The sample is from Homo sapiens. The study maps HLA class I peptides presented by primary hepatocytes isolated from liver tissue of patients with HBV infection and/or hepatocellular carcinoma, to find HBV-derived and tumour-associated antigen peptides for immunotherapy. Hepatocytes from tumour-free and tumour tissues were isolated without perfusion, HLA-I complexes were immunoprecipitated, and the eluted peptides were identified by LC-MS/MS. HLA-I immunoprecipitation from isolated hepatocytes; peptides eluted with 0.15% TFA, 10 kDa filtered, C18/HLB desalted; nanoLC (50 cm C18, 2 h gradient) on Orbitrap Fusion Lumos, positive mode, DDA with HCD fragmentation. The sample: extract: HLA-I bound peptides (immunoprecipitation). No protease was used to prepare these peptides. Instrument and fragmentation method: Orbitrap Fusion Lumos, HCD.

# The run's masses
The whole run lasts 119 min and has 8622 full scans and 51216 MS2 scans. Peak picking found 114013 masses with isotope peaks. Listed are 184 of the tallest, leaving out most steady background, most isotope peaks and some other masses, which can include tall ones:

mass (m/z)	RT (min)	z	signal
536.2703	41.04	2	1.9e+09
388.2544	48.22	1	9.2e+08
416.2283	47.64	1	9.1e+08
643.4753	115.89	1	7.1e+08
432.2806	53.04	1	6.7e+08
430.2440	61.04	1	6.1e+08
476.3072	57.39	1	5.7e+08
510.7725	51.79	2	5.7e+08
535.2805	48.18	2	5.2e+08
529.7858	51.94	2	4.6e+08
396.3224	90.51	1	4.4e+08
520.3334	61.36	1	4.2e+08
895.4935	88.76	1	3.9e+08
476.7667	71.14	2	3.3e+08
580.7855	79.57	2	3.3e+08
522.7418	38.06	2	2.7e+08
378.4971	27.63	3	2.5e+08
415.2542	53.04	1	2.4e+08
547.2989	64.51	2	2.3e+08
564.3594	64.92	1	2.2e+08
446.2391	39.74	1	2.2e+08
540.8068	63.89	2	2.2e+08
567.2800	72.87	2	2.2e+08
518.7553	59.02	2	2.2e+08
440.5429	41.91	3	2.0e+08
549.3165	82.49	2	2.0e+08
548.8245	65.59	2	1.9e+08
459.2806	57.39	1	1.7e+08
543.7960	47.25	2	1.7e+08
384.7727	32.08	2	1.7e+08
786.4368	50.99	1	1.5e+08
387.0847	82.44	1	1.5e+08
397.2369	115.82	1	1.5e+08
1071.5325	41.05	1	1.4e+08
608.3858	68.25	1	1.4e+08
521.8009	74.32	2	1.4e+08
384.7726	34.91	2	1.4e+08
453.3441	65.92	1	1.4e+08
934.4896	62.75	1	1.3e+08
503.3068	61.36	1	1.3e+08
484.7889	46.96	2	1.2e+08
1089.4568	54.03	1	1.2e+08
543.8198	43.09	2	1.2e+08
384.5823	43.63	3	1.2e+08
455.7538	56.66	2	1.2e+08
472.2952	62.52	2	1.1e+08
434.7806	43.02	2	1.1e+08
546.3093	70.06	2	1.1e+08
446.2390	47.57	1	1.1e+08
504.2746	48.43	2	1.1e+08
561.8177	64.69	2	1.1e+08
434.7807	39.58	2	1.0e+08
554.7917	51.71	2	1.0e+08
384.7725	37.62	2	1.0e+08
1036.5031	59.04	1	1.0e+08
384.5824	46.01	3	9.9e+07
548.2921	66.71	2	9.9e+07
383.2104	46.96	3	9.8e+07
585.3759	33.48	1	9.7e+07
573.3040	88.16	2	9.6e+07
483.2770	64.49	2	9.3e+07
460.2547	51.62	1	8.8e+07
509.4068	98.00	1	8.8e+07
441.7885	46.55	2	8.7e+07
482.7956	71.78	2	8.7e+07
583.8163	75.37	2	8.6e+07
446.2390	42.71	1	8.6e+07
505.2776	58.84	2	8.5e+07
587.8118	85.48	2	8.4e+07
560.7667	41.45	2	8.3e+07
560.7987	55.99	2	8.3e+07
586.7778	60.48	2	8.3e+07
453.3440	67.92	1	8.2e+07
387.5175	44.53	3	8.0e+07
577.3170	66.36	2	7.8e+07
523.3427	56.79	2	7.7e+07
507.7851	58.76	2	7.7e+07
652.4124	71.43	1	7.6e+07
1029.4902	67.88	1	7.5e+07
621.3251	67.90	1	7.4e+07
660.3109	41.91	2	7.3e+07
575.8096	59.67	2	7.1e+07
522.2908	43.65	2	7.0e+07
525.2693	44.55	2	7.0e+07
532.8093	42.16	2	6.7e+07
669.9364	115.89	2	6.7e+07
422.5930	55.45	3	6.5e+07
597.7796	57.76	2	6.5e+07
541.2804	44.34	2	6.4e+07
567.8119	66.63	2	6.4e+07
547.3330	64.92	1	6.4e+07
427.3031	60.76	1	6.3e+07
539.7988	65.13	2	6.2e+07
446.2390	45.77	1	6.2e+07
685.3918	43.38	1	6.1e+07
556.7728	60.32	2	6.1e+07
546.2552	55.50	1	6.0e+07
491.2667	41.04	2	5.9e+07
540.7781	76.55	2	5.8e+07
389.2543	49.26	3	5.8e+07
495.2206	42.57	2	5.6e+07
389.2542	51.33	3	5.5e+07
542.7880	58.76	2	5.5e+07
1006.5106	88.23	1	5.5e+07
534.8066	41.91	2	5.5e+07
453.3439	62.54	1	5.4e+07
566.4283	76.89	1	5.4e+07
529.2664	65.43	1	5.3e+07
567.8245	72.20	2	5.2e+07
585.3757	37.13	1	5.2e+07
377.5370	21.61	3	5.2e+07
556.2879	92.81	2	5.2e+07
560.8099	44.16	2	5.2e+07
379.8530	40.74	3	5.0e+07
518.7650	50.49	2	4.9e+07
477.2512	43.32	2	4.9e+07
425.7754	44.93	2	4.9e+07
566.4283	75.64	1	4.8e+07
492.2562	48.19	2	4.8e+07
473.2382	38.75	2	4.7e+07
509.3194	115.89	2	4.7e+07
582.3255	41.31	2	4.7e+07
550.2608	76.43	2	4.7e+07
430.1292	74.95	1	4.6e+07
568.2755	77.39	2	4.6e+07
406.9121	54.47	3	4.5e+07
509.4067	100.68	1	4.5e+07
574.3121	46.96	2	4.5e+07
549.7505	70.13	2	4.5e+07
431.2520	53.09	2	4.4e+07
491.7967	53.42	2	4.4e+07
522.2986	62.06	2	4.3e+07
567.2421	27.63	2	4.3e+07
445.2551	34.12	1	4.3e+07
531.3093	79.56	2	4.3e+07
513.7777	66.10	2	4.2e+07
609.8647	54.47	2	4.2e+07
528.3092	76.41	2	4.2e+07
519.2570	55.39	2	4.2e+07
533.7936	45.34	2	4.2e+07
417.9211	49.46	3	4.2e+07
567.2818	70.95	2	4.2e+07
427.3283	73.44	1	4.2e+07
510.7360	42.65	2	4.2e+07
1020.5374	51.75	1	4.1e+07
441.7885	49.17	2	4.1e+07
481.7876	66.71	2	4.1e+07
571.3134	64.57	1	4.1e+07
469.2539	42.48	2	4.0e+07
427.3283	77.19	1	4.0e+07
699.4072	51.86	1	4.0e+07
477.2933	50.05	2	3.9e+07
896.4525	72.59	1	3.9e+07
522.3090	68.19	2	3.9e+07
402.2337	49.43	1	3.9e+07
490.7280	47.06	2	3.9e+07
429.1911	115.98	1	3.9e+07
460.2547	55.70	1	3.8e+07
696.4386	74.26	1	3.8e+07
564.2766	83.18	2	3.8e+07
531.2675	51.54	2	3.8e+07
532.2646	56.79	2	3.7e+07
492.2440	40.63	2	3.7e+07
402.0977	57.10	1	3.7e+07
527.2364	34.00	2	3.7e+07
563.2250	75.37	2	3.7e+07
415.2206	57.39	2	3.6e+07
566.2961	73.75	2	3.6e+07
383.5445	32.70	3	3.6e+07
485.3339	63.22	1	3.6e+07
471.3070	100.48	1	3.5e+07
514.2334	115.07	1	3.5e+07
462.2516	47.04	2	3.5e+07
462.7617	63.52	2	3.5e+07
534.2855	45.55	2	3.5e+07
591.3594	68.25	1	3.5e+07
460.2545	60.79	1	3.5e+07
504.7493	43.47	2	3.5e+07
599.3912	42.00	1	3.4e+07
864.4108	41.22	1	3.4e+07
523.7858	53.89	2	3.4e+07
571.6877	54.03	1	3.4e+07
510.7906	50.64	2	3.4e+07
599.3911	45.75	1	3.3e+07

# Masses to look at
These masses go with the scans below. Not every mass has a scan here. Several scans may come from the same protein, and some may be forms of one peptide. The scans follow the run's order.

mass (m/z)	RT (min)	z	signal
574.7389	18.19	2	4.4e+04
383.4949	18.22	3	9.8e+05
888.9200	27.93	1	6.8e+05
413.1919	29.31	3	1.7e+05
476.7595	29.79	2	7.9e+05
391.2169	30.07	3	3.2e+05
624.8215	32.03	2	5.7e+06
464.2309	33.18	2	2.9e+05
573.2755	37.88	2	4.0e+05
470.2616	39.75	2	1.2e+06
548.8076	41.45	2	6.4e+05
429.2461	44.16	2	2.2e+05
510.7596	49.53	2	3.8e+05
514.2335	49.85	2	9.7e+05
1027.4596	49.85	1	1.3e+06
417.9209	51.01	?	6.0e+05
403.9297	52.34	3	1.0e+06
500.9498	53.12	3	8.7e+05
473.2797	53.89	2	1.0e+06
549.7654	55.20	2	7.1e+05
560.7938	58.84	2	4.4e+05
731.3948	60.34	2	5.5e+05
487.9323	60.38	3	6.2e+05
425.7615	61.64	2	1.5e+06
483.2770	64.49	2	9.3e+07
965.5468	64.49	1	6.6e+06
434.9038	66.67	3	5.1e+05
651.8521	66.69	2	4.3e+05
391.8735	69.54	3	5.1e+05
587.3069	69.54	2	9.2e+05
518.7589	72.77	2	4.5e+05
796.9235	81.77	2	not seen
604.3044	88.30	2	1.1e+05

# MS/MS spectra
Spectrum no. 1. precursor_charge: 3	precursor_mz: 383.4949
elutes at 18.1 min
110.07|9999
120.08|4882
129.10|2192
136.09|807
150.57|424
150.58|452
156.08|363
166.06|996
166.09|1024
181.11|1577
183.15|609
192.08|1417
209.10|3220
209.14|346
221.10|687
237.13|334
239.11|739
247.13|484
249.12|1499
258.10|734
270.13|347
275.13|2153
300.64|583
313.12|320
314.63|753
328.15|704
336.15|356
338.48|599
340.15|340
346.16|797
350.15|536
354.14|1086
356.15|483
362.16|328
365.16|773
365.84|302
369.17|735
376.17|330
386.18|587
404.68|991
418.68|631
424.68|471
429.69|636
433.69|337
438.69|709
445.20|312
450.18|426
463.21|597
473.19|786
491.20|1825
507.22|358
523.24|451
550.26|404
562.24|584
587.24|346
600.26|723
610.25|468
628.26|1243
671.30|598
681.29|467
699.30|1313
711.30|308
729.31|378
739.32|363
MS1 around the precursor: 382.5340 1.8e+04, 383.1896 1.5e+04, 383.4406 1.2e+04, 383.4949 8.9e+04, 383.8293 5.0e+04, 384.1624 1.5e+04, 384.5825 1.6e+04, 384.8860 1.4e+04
Annotation:
  166.09 y1
  313.12 y2
  450.18 y3
  587.24 y4
  209.10 b2
  346.16 b3
  562.24 b5
  699.30 b6
  350.15 b6++
  418.68 b7++
  249.12 y2-CH4SO
  386.18 y3-CH4SO
  523.24 y4-CH4SO
  739.32 y6-CH4SO
  328.15 b3-H2O
  681.29 b6-H2O
  181.11 a2
  671.30 a6
  362.16 precursor-CH4SO+++
  221.10 int. HT-H2O
  239.11 int. HT
  247.13 int. HH-CO
  275.13 int. HH
  354.14 int. HTD
  376.17 int. HHT
  491.20 int. HHTD
  110.07 imm. H
  120.08 imm. F
Suggested sequence: AHHTDHHM[Oxidation]F, probability 0.99

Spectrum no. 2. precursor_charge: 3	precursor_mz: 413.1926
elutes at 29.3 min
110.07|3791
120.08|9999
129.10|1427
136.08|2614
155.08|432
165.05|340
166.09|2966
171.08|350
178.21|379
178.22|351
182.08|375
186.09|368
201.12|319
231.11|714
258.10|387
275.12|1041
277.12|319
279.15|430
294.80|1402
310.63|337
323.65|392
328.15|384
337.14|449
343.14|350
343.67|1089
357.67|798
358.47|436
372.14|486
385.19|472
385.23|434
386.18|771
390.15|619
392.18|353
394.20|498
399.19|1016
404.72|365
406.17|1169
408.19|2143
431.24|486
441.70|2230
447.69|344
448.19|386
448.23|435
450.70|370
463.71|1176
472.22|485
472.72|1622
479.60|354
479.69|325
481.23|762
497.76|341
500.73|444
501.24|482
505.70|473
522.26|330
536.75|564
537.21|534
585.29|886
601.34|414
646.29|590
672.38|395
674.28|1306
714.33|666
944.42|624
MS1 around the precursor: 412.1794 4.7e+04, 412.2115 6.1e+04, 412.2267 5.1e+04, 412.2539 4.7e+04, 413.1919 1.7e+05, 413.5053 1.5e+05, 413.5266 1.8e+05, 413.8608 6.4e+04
Annotation:
  166.09 y1
  448.23 b3
  585.29 b4
  714.33 b5
  357.67 b5++
  408.19 b6++
  944.42 b7
  472.72 b7++
  536.75 b8++
  277.12 y2-NH3
  399.19 b6-H2O++
  463.71 b7-H2O++
  110.07 imm. H
  120.08 imm. F
  136.08 imm. Y
Suggested sequence: YQRHETEQF, probability 0.99

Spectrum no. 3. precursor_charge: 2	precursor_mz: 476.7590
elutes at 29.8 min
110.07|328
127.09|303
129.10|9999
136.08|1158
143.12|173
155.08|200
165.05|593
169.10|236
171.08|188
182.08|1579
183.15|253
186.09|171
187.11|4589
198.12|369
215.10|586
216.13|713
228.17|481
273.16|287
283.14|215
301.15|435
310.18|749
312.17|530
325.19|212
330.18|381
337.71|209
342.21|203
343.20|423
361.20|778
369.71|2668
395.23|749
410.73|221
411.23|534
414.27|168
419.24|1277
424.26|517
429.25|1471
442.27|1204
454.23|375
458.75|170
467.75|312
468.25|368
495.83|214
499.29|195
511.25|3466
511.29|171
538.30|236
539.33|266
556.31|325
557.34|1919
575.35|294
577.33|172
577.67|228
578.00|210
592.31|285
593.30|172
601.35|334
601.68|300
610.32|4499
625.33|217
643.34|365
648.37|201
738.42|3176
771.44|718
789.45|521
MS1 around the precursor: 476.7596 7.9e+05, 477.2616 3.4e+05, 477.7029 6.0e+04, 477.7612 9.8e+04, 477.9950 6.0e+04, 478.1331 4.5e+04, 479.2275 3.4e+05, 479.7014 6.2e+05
Annotation:
  182.08 y1
  310.18 y2
  454.23 y4
  511.25 y5
  610.32 y6
  738.42 y7
  369.71 y7++
  419.24 y8++
  215.10 b2
  343.20 b3
  442.27 b4
  499.29 b5
  556.31 b6
  643.34 b7
  771.44 b8
  592.31 y6-H2O
  593.30 y6-NH3
  361.20 y7-NH3++
  410.73 y8-NH3++
  325.19 b3-H2O
  424.26 b4-H2O
  538.30 b6-H2O
  625.33 b7-H2O
  187.11 a2
  414.27 a4
  467.75 precursor-H2O++
  468.25 precursor-NH3++
  198.12 int. SK-H2O
  216.13 int. SK
  228.17 int. VK
  273.16 int. GSK
  301.15 int. VGGS
  330.18 int. GGSK
  342.21 int. KVGG
  136.08 imm. Y
Suggested sequence: DVKVGGSKY, probability 0.99

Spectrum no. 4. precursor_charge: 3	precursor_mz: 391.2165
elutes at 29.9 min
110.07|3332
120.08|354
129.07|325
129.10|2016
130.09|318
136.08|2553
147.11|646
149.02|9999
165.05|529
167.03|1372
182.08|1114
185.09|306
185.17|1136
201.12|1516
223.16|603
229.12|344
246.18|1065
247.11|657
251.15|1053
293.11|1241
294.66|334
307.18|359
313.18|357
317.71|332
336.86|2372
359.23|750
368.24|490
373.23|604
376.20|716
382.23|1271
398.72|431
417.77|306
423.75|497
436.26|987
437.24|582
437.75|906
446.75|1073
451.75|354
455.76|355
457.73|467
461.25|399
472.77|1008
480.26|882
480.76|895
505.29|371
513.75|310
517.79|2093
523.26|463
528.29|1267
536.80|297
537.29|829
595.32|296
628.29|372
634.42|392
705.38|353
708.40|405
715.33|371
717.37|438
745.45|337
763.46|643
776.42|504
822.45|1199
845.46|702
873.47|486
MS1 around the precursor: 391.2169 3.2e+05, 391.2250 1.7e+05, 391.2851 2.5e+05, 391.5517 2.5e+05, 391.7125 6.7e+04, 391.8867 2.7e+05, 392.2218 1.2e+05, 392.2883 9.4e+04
Annotation:
  182.08 y1
  523.26 y4
  461.25 y7++
  517.79 y8++
  251.15 b2
  451.75 b7-NH3++
  223.16 a2
  110.07 imm. H
  136.08 imm. Y
Suggested sequence: HIRELNRAY, probability 0.99

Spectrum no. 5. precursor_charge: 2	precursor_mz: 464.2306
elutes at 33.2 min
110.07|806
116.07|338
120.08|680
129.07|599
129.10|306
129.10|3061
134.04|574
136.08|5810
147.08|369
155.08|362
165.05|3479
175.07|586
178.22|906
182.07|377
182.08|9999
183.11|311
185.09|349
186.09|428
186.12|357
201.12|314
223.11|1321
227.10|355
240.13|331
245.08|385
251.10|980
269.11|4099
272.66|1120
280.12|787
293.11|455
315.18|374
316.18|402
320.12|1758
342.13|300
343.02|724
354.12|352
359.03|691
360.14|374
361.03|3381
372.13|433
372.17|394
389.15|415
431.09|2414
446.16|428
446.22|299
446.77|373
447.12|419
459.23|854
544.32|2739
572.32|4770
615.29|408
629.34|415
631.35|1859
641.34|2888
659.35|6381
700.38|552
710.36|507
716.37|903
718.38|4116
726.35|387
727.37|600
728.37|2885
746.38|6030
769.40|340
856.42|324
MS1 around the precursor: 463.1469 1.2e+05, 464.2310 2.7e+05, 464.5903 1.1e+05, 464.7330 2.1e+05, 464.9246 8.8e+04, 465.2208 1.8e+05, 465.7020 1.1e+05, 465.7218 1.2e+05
Annotation:
  182.08 y1
  269.11 y2
  856.42 y8
  315.18 b3
  459.23 b5
  572.32 b6
  659.35 b7
  746.38 b8
  251.10 y2-H2O
  641.34 b7-H2O
  728.37 b8-H2O
  544.32 a6
  631.35 a7
  718.38 a8
  147.08 int. SS-CO
  175.07 int. SS
  183.11 int. SL-H2O
  201.12 int. SL
  136.08 imm. Y
Suggested sequence: ASRGSLSSY, probability 0.98

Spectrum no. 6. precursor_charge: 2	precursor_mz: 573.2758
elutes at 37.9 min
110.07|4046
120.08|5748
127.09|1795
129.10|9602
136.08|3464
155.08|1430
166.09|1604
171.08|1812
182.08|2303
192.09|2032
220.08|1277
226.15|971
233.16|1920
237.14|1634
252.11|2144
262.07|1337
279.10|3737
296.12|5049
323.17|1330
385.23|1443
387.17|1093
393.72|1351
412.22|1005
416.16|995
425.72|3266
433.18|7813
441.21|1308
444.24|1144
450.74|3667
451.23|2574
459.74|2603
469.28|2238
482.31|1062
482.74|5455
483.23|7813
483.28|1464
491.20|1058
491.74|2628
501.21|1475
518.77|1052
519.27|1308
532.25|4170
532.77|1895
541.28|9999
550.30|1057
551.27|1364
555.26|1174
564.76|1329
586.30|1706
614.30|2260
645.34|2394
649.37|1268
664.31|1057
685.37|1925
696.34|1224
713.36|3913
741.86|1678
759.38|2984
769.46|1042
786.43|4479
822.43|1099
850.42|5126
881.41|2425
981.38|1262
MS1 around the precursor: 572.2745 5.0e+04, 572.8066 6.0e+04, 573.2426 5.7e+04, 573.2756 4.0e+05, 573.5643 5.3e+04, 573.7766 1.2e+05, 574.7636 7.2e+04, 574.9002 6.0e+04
Annotation:
  182.08 y1
  296.12 y2
  433.18 y3
  532.25 y4
  645.34 y5
  323.17 y5++
  759.38 y6
  444.24 y7++
  387.17 b3
  501.21 b4
  614.30 b5
  713.36 b6
  850.42 b7
  425.72 b7++
  482.74 b8++
  279.10 y2-NH3
  416.16 y3-NH3
  649.37 b6-CH4SO
  696.34 b6-NH3
  786.43 b7-CH4SO
  586.30 a5
  685.37 a6
  822.43 a7
  541.28 precursor-CH4SO++
  564.76 precursor-NH3++
  110.07 imm. H
  136.08 imm. Y
Suggested sequence: [Gln->pyro-Glu]-QM[Oxidation]KNIVHNY, probability 0.99

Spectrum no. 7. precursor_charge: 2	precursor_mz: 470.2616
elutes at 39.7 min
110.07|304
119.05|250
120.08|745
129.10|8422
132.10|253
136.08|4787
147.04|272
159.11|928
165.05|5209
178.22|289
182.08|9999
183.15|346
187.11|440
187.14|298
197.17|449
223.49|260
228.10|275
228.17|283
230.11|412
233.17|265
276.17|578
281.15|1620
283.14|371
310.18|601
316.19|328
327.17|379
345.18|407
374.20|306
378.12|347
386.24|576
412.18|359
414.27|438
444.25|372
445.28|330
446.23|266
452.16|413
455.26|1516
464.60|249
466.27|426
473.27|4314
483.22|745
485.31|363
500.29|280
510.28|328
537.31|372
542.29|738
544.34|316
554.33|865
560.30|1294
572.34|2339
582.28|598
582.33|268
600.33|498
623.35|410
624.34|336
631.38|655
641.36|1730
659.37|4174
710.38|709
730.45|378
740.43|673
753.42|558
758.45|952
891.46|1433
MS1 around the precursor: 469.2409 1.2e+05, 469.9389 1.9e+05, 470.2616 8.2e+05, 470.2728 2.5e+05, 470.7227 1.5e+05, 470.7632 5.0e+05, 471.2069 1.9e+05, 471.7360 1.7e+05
Annotation:
  182.08 y1
  281.15 y2
  753.42 y7
  187.11 b2
  386.24 b4
  473.27 b5
  560.30 b6
  659.37 b7
  758.45 b8
  455.26 b5-H2O
  542.29 b6-H2O
  641.36 b7-H2O
  740.43 b8-H2O
  159.11 a2
  445.28 a5
  631.38 a7
  730.45 a8
  228.17 int. VK
  345.18 int. ASSV
  374.20 int. KASS
  136.08 imm. Y
Suggested sequence: SVKASSVVY, probability 0.99

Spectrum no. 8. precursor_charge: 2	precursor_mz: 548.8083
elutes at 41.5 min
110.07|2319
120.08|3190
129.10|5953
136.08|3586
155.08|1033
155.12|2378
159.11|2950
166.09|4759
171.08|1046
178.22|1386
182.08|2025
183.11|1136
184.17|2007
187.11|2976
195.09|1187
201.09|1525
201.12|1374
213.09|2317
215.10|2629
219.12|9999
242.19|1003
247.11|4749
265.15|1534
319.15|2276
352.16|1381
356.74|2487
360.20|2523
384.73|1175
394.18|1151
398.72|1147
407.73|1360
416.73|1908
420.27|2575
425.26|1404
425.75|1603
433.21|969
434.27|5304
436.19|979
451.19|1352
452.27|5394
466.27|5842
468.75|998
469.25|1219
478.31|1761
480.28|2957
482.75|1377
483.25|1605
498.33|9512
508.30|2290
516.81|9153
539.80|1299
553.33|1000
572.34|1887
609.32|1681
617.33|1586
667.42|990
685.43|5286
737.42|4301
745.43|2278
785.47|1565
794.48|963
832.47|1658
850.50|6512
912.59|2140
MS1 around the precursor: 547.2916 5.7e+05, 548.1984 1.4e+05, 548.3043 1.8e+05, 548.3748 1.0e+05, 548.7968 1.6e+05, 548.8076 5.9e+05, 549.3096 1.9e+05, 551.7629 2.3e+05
Annotation:
  166.09 y1
  265.15 y2
  480.28 y4
  609.32 y5
  737.42 y6
  850.50 y7
  425.75 y7++
  247.11 b2
  360.20 b3
  617.33 b5
  745.43 b6
  832.47 b7
  416.73 b7++
  466.27 b8++
  183.11 b2-CH4SO
  553.33 b5-CH4SO
  407.73 b7-H2O++
  219.12 a2
  516.81 precursor-CH4SO++
  539.80 precursor-H2O++
  120.08 imm. F
Suggested sequence: M[Oxidation]VIKEKSVF, probability 0.99

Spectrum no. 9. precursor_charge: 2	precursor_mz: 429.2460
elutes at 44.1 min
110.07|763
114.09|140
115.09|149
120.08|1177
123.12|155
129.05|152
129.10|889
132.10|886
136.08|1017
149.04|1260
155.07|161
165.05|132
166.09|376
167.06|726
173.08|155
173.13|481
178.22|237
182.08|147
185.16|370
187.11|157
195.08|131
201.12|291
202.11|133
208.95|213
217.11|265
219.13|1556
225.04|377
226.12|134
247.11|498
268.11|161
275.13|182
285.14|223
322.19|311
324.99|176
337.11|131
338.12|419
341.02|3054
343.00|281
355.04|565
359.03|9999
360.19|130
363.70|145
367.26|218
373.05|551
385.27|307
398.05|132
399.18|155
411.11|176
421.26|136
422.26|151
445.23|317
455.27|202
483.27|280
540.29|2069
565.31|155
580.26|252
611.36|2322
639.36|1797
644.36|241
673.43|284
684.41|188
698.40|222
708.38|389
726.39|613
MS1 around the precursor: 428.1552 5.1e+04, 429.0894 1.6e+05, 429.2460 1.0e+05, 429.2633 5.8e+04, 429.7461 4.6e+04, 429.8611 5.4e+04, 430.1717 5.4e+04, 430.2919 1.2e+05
Annotation: nothing assigned
Suggested sequence: unknown

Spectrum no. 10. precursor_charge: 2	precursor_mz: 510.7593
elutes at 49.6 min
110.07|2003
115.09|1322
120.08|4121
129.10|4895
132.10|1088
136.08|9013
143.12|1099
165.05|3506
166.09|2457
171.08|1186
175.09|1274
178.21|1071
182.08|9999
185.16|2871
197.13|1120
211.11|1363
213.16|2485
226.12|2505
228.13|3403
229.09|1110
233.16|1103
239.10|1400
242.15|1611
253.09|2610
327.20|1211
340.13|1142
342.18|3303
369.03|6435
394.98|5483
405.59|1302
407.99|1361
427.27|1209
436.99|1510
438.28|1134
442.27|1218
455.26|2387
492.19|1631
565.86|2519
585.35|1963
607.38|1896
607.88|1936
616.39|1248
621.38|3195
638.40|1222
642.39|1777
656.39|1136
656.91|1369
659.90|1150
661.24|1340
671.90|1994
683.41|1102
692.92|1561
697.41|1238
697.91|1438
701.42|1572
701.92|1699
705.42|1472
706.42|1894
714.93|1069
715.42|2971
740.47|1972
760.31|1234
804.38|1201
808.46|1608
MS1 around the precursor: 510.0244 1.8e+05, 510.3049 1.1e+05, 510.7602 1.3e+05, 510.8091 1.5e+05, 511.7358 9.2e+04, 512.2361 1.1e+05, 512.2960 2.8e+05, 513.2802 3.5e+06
Annotation:
  182.08 y1
  239.10 y2
  228.13 b2
  342.18 b3
  455.26 b4
  211.11 b2-NH3
  427.27 a4
  327.20 int. NLV
  136.08 imm. Y
Suggested sequence: VQNLVNNGY, probability 0.98

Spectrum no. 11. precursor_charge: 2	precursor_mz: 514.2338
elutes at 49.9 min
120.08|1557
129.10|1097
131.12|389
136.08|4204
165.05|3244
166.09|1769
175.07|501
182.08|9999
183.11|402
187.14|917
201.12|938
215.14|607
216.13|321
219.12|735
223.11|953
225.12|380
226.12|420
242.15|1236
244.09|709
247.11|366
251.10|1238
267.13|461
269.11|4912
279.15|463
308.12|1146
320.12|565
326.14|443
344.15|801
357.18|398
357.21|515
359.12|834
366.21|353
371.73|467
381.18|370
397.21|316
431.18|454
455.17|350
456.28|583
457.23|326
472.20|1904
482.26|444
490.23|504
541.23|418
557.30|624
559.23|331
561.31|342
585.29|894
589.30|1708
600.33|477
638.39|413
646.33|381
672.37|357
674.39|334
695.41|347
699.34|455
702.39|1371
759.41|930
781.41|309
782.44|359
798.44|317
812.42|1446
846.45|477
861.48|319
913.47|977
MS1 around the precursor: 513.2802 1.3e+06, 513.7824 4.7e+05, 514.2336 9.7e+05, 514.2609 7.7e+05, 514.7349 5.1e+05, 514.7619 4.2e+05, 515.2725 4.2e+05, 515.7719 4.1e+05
Annotation:
  182.08 y1
  269.11 y2
  242.15 b2
  357.18 b3
  472.20 b4
  585.29 b5
  251.10 y2-H2O
  225.12 b2-NH3
  455.17 b4-NH3
  557.30 a5
  175.07 int. SS
  183.11 int. IS-H2O
  201.12 int. IS
  244.09 int. QD
  344.15 int. DDI
  359.12 int. QDD
  431.18 int. DDIS
  136.08 imm. Y
Suggested sequence: LQDDISSSY, probability 0.99
Likely co-fragmented peptide: M[Oxidation]VKDVIGSY [z=2] - b2 247.11, y3 326.14, b4 490.23, b5 589.30, b6 702.39, b7 759.41, y7 781.41

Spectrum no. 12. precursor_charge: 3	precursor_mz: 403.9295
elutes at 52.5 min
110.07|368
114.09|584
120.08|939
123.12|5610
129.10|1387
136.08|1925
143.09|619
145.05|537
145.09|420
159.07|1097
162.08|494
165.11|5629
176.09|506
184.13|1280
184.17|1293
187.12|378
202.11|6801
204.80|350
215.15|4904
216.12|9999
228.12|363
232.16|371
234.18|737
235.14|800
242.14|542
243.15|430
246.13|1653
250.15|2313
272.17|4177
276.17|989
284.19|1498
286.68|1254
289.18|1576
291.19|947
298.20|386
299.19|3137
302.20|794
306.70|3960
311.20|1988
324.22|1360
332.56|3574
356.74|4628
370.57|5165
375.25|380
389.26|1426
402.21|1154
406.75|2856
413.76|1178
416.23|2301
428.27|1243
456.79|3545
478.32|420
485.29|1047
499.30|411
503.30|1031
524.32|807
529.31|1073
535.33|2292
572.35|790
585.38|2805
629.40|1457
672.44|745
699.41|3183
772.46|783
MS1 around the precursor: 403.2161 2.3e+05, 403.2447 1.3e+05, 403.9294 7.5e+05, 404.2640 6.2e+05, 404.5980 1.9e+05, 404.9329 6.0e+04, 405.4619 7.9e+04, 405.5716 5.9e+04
Annotation: nothing assigned
Suggested sequence: unknown

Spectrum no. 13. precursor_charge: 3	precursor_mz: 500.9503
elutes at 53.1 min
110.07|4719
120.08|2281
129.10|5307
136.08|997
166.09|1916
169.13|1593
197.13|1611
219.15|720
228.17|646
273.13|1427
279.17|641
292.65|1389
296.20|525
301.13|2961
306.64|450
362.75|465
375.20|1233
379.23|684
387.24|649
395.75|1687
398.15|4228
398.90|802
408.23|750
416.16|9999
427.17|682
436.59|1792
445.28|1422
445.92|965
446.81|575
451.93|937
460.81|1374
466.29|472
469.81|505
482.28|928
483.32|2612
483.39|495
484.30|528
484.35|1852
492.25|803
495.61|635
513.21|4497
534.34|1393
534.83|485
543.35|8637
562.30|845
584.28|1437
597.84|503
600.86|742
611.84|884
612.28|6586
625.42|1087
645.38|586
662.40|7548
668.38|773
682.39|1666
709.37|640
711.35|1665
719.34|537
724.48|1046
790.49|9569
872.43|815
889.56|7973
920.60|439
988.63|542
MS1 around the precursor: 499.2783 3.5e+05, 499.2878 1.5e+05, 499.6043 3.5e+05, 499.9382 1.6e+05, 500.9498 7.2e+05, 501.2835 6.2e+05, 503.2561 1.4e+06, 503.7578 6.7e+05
Annotation:
  166.09 y1
  279.17 y2
  534.34 y4
  662.40 y5
  790.49 y6
  395.75 y6++
  889.56 y7
  445.28 y7++
  988.63 y8
  543.35 y9++
  600.86 y10++
  682.39 y11++
  301.13 b2
  416.16 b3
  513.21 b4
  612.28 b5
  306.64 b5++
  711.35 b6
  562.30 b9++
  611.84 b10++
  668.38 b11++
  645.38 y5-NH3
  387.24 y6-NH3++
  534.83 y9-NH3++
  398.15 b3-H2O
  273.13 a2
  584.28 a5
  169.13 int. PV-CO
  197.13 int. PV
  228.17 int. VK
  296.20 int. PVV
  110.07 imm. H
  120.08 imm. F
  136.08 imm. Y
Suggested sequence: HYDPVVKQRVLF, probability 0.99

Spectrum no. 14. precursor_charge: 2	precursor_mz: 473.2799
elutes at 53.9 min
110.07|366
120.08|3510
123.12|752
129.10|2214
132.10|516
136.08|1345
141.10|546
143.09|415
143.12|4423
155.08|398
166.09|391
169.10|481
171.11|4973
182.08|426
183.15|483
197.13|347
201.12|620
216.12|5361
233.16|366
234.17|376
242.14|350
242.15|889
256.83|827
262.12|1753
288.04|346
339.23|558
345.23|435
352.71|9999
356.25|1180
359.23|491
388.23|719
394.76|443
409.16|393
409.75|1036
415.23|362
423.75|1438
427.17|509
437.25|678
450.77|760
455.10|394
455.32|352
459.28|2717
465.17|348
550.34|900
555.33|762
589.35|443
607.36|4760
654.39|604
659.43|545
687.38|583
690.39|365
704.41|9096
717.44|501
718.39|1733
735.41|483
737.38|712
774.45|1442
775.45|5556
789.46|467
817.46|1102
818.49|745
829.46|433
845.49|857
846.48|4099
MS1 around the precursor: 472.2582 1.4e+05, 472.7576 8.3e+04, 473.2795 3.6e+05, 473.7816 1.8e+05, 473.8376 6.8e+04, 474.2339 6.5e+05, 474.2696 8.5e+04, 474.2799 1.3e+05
Annotation:
  182.08 y1
  437.25 y3
  550.34 y4
  607.36 y5
  704.41 y6
  352.71 y6++
  775.45 y7
  388.23 y7++
  171.11 b2
  242.15 b3
  687.38 y6-NH3
  143.12 a2
  141.10 int. AP-CO
  155.08 int. PG
  169.10 int. AP
  136.08 imm. Y
Suggested sequence: AVAPGLVRY, probability 0.85 or VAAPGLVRY, probability 0.10

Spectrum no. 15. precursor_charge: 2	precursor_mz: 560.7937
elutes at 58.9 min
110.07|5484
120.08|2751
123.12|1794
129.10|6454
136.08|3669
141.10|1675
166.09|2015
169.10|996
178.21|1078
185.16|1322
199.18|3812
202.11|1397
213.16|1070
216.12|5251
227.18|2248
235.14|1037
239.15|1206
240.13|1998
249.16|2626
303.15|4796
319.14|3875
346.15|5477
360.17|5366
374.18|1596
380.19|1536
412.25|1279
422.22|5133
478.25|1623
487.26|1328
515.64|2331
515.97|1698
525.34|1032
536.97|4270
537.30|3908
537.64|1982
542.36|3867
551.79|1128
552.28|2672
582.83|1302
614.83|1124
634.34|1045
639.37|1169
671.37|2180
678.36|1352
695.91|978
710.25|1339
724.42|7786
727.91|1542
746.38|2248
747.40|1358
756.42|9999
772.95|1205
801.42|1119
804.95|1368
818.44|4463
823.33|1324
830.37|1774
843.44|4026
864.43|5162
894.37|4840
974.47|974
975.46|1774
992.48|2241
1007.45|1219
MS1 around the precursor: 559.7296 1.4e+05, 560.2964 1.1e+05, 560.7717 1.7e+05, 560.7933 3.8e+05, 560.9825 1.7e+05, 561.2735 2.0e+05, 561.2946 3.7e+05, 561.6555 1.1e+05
Annotation:
  166.09 y1
  303.15 y2
  374.18 y3
  634.34 y5
  864.43 y7
  992.48 y8
  747.40 b6
  818.44 b7
  478.25 b8++
  974.47 y8-H2O
  975.46 y8-NH3
  239.15 b2-H2O
  240.13 b2-NH3
  801.42 b7-NH3
  551.79 precursor-H2O++
  552.28 precursor-NH3++
  110.07 imm. H
  120.08 imm. F
Suggested sequence: KQTELFAHF, probability 0.99

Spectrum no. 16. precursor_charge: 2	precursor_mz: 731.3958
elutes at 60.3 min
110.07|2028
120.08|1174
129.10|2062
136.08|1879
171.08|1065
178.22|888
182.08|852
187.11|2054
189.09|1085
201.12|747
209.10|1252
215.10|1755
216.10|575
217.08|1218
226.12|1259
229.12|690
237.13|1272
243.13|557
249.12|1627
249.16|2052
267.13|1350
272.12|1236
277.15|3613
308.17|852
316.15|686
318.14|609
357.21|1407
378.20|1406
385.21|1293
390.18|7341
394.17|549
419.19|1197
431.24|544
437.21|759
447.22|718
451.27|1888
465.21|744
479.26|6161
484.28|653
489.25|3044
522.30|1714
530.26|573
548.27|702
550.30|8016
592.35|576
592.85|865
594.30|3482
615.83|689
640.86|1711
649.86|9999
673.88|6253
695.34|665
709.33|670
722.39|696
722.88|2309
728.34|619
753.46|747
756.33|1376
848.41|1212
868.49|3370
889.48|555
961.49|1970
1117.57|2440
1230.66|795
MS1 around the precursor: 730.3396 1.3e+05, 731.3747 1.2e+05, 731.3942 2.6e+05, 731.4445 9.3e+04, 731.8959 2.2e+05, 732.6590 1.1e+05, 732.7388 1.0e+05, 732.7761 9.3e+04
Annotation:
  182.08 y1
  594.30 y4
  709.33 y5
  673.88 y11++
  215.10 b2
  385.21 b4
  484.28 b5
  753.46 b7
  868.49 b8
  640.86 b11++
  848.41 y6-NH3
  961.49 y7-NH3
  1117.57 y9-NH3
  1230.66 y10-NH3
  615.83 y10-NH3++
  187.11 a2
  357.21 a4
  722.39 precursor-H2O++
  722.88 precursor-NH3++
  136.08 imm. Y
Suggested sequence: DVIGVLRDQQRY, probability 0.99

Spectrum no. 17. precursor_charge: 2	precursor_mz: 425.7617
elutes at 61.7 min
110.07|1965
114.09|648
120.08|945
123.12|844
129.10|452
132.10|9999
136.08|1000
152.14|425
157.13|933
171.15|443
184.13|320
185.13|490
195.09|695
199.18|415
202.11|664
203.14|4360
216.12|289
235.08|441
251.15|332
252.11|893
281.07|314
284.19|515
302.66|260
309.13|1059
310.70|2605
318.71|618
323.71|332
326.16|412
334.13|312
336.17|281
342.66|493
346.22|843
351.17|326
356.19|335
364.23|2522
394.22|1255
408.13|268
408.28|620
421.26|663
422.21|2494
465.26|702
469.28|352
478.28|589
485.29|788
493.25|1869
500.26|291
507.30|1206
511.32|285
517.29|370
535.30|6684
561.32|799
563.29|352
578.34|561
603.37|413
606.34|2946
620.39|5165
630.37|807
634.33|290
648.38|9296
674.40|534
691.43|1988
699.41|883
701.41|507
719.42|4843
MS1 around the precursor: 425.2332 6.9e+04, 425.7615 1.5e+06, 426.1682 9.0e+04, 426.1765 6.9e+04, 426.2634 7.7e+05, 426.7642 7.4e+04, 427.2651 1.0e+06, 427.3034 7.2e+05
Annotation:
  132.10 y1
  203.14 y2
  364.23 b3
  421.26 b4
  478.28 b5
  535.30 b6
  648.38 b7
  719.42 b8
  114.09 y1-H2O
  185.13 y2-H2O
  517.29 b6-H2O
  630.37 b7-H2O
  701.41 b8-H2O
  199.18 a2
  507.30 a6
  620.39 a7
  691.43 a8
  195.09 int. HG
  251.15 int. LH
  252.11 int. HGG
  309.13 int. HGGG
  110.07 imm. H
Suggested sequence: LLHGGGLAL, probability 0.99

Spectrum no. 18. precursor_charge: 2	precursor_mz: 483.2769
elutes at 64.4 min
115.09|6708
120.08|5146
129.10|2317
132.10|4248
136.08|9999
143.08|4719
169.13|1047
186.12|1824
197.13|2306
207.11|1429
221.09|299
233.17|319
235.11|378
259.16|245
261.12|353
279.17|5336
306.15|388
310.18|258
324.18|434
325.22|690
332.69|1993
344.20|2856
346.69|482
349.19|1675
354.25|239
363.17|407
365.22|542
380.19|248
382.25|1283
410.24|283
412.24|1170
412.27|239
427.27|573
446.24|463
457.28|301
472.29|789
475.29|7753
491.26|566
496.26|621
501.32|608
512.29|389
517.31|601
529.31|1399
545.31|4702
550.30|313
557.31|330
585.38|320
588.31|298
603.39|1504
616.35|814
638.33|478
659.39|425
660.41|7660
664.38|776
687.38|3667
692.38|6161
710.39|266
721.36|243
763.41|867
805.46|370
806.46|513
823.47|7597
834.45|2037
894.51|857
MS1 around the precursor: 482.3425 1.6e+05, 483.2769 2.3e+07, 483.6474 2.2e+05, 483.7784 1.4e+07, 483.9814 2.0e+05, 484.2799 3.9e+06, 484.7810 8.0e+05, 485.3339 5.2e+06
Annotation:
  132.10 y1
  279.17 y2
  475.29 y4
  603.39 y5
  660.41 y6
  823.47 y7
  412.24 y7++
  894.51 y8
  143.08 b2
  306.15 b3
  363.17 b4
  491.26 b5
  588.31 b6
  687.38 b7
  344.20 b7++
  834.45 b8
  457.28 y4-H2O
  115.09 a2
  659.39 a7
  806.46 a8
  169.13 int. PV-CO
  186.12 int. GK
  197.13 int. PV
  207.11 int. AY-CO
  221.09 int. YG
  235.11 int. AY
  325.22 int. KPV
  349.19 int. YGK
  382.25 int. GKPV
  446.24 int. YGKP
  472.29 int. KPVF
  120.08 imm. F
  136.08 imm. Y
Suggested sequence: AAYGKPVFL, probability 0.99

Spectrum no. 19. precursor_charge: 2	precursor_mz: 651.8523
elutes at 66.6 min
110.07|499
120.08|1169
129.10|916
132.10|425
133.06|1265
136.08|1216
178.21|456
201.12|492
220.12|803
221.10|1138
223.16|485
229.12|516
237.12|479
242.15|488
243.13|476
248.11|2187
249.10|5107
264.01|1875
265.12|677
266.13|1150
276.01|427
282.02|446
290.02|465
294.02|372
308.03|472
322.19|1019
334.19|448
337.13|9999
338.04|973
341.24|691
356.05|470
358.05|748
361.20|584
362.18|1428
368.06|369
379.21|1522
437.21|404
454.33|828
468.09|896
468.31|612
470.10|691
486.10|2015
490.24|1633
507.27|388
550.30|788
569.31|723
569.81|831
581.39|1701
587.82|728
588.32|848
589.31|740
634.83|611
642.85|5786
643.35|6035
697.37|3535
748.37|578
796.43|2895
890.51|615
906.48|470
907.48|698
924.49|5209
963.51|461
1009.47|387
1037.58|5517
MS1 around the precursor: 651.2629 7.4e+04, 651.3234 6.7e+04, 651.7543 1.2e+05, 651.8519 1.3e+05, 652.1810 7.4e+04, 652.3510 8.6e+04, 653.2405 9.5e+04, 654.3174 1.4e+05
Annotation:
  322.19 y2
  437.21 y3
  550.30 y4
  697.37 y5
  796.43 y6
  924.49 y7
  1037.58 y8
  587.82 y9++
  266.13 b2
  379.21 b3
  507.27 b4
  569.31 b9++
  906.48 y7-H2O
  248.11 b2-H2O
  249.10 b2-NH3
  361.20 b3-H2O
  362.18 b3-NH3
  490.24 b4-NH3
  588.32 b5-H2O
  589.31 b5-NH3
  963.51 b8-H2O
  642.85 precursor-H2O++
  201.12 int. ID-CO
  229.12 int. ID
  242.15 int. IQ
  110.07 imm. H
  120.08 imm. F
  569.81 b9++ isotope
  643.35 precursor-H2O++ isotope
Suggested sequence: QHIQVFIDRF, probability 0.99

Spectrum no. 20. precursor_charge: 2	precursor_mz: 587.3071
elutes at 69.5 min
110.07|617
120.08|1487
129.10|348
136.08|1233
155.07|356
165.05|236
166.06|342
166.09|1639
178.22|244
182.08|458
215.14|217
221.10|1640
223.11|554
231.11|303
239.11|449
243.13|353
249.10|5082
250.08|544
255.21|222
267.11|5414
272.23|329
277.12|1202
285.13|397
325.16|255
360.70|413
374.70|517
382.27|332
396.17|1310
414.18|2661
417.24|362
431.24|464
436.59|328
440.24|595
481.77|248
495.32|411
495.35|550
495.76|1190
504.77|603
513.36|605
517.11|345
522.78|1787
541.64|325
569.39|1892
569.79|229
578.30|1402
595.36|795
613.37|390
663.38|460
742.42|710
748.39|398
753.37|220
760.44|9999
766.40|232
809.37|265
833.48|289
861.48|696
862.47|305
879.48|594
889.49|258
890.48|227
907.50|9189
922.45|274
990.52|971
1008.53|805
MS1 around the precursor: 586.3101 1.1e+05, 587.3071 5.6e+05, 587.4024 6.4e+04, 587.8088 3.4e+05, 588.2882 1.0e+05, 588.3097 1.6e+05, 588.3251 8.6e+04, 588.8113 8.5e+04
Annotation:
  166.09 y1
  663.38 y5
  760.44 y6
  907.50 y7
  522.78 y8++
  267.11 b2
  414.18 b3
  766.40 b6
  879.48 b7
  440.24 b7++
  1008.53 b8
  504.77 b8++
  277.12 y2-H2O
  742.42 y6-H2O
  889.49 y7-H2O
  890.48 y7-NH3
  249.10 b2-H2O
  396.17 b3-H2O
  325.16 b5-H2O++
  748.39 b6-H2O
  374.70 b6-H2O++
  861.48 b7-H2O
  431.24 b7-H2O++
  990.52 b8-H2O
  495.76 b8-H2O++
  239.11 a2
  578.30 precursor-H2O++
  215.14 int. LE-CO
  243.13 int. LE
  285.13 int. HF
  595.36 int. PRVLE
  110.07 imm. H
  120.08 imm. F
Suggested sequence: EHFPRVLEF, probability 0.99

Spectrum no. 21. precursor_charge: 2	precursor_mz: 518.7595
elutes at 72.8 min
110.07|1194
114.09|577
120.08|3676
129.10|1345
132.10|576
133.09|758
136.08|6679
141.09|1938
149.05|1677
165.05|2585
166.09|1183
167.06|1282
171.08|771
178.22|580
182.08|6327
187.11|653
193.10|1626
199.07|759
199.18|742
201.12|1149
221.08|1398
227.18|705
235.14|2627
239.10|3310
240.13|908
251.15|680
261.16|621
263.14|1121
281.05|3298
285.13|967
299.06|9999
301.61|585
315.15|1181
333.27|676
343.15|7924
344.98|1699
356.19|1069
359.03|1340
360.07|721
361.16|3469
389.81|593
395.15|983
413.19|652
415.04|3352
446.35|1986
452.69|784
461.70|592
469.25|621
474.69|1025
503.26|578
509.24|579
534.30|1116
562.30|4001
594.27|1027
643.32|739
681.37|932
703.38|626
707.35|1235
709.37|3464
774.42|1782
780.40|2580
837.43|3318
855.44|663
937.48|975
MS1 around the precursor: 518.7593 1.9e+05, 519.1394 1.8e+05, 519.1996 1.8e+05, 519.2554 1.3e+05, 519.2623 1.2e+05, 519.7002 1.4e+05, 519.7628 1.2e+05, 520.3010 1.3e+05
Annotation:
  182.08 y1
  239.10 y2
  594.27 y5
  707.35 y6
  855.44 b8
  199.07 b2-H2O
  562.30 b5-H2O
  709.37 b6-H2O
  780.40 b7-H2O
  837.43 b8-H2O
  413.19 int. HFAG
  469.25 int. LHFA
  110.07 imm. H
  120.08 imm. F
  136.08 imm. Y
Suggested sequence: ESILHFAGY, probability 0.99

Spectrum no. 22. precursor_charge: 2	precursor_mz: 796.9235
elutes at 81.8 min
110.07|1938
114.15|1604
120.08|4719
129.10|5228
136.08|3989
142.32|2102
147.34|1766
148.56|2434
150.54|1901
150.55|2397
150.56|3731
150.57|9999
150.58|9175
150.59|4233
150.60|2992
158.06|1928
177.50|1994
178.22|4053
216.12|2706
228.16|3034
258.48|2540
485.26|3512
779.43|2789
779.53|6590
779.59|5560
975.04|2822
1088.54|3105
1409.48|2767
Annotation: nothing assigned
Suggested sequence: unidentified

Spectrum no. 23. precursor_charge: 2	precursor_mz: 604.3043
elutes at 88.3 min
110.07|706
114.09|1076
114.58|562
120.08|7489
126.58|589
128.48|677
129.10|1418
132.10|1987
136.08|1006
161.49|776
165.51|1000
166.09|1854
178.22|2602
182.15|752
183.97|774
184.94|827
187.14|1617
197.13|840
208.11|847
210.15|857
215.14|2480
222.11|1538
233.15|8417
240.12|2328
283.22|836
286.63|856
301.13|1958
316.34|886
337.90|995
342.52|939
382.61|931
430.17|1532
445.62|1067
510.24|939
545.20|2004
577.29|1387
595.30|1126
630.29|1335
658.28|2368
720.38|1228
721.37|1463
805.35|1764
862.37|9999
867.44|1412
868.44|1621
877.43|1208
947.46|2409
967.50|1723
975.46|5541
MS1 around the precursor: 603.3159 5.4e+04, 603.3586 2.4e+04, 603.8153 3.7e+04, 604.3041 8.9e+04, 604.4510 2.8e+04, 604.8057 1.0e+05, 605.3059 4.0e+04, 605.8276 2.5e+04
Annotation:
  132.10 y1
  233.15 y2
  301.13 b2
  430.17 b3
  545.20 b4
  658.28 b5
  805.35 b6
  862.37 b7
  975.46 b8
  114.09 y1-H2O
  215.14 y2-H2O
  630.29 a5
  947.46 a8
  595.30 precursor-H2O++
  110.07 imm. H
  120.08 imm. F
  136.08 imm. Y
Suggested sequence: YHEDIFGLTL, probability 0.99

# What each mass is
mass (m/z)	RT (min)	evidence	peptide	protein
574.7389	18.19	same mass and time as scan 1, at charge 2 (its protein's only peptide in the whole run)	AHHTDHHM[Oxidation]F	SC5D (rests on one peptide)
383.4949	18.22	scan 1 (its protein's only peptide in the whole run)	AHHTDHHM[Oxidation]F	SC5D (rests on one peptide)
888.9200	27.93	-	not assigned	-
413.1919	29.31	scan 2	YQRHETEQF	SUPT6H
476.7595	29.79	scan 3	DVKVGGSKY	DCAF4
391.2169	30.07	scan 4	HIRELNRAY	ANXA11
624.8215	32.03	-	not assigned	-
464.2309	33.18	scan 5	ASRGSLSSY	TUT7 (or a close relative)
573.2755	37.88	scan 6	[Gln->pyro-Glu]-QM[Oxidation]KNIVHNY	EPN1
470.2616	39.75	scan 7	SVKASSVVY	PI4KA
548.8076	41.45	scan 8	M[Oxidation]VIKEKSVF	SMARCA1
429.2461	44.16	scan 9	not assigned	-
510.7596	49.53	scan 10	VQNLVNNGY	LCAT
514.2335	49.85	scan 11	LQDDISSSY	SCD
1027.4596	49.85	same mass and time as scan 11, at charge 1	LQDDISSSY	SCD
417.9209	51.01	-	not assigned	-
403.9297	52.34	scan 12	not assigned	-
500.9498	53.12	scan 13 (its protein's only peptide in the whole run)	HYDPVVKQRVLF	MRPL33 (rests on one peptide)
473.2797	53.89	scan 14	AVAPGLVRY	TINF2
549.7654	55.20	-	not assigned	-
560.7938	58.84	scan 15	KQTELFAHF	SMARCA1 (or a close relative)
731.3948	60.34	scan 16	DVIGVLRDQQRY	NOS3
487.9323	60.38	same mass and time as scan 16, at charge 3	DVIGVLRDQQRY	NOS3
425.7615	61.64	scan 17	LLHGGGLAL	PARP9
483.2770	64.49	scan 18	AAYGKPVFL	LCAT
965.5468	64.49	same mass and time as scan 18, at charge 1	AAYGKPVFL	LCAT
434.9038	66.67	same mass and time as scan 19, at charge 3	QHIQVFIDRF	ABCF3
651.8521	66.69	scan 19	QHIQVFIDRF	ABCF3
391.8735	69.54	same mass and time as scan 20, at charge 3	EHFPRVLEF	TINF2
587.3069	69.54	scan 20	EHFPRVLEF	TINF2
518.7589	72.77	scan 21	ESILHFAGY	PI4KA
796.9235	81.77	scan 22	not assigned	-
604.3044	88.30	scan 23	YHEDIFGLTL	NOS3

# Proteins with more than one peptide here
- Scans 7 and 21: 2 peptides of Phosphatidylinositol 4-kinase alpha (PI4KA, P42356). These scans cover residues 683-691 and 1105-1113 of its 2102 residues.
- Scans 8 and 15: 2 peptides of SWI/SNF-related matrix-associated actin-dependent regulator of chromatin subfamily A member 1 (SMARCA1, P28370). These scans cover residues 100-108 and 292-300 of its 1042 residues. 1 of the peptides could also come from a close relative.
- Scans 10 and 18: 2 peptides of Phosphatidylcholine-sterol acyltransferase (LCAT, P04180). These scans cover residues 149-157 and 193-201 of its 440 residues.
- Scans 14 and 20: 2 peptides of TERF1-interacting nuclear factor 2 (TINF2, Q9BSI4). These scans cover residues 29-37 and 43-51 of its 451 residues.
- Scans 16 and 23: 2 peptides of Nitric oxide synthase 3 (NOS3, P29474). These scans cover residues 1144-1164 of its 1203 residues.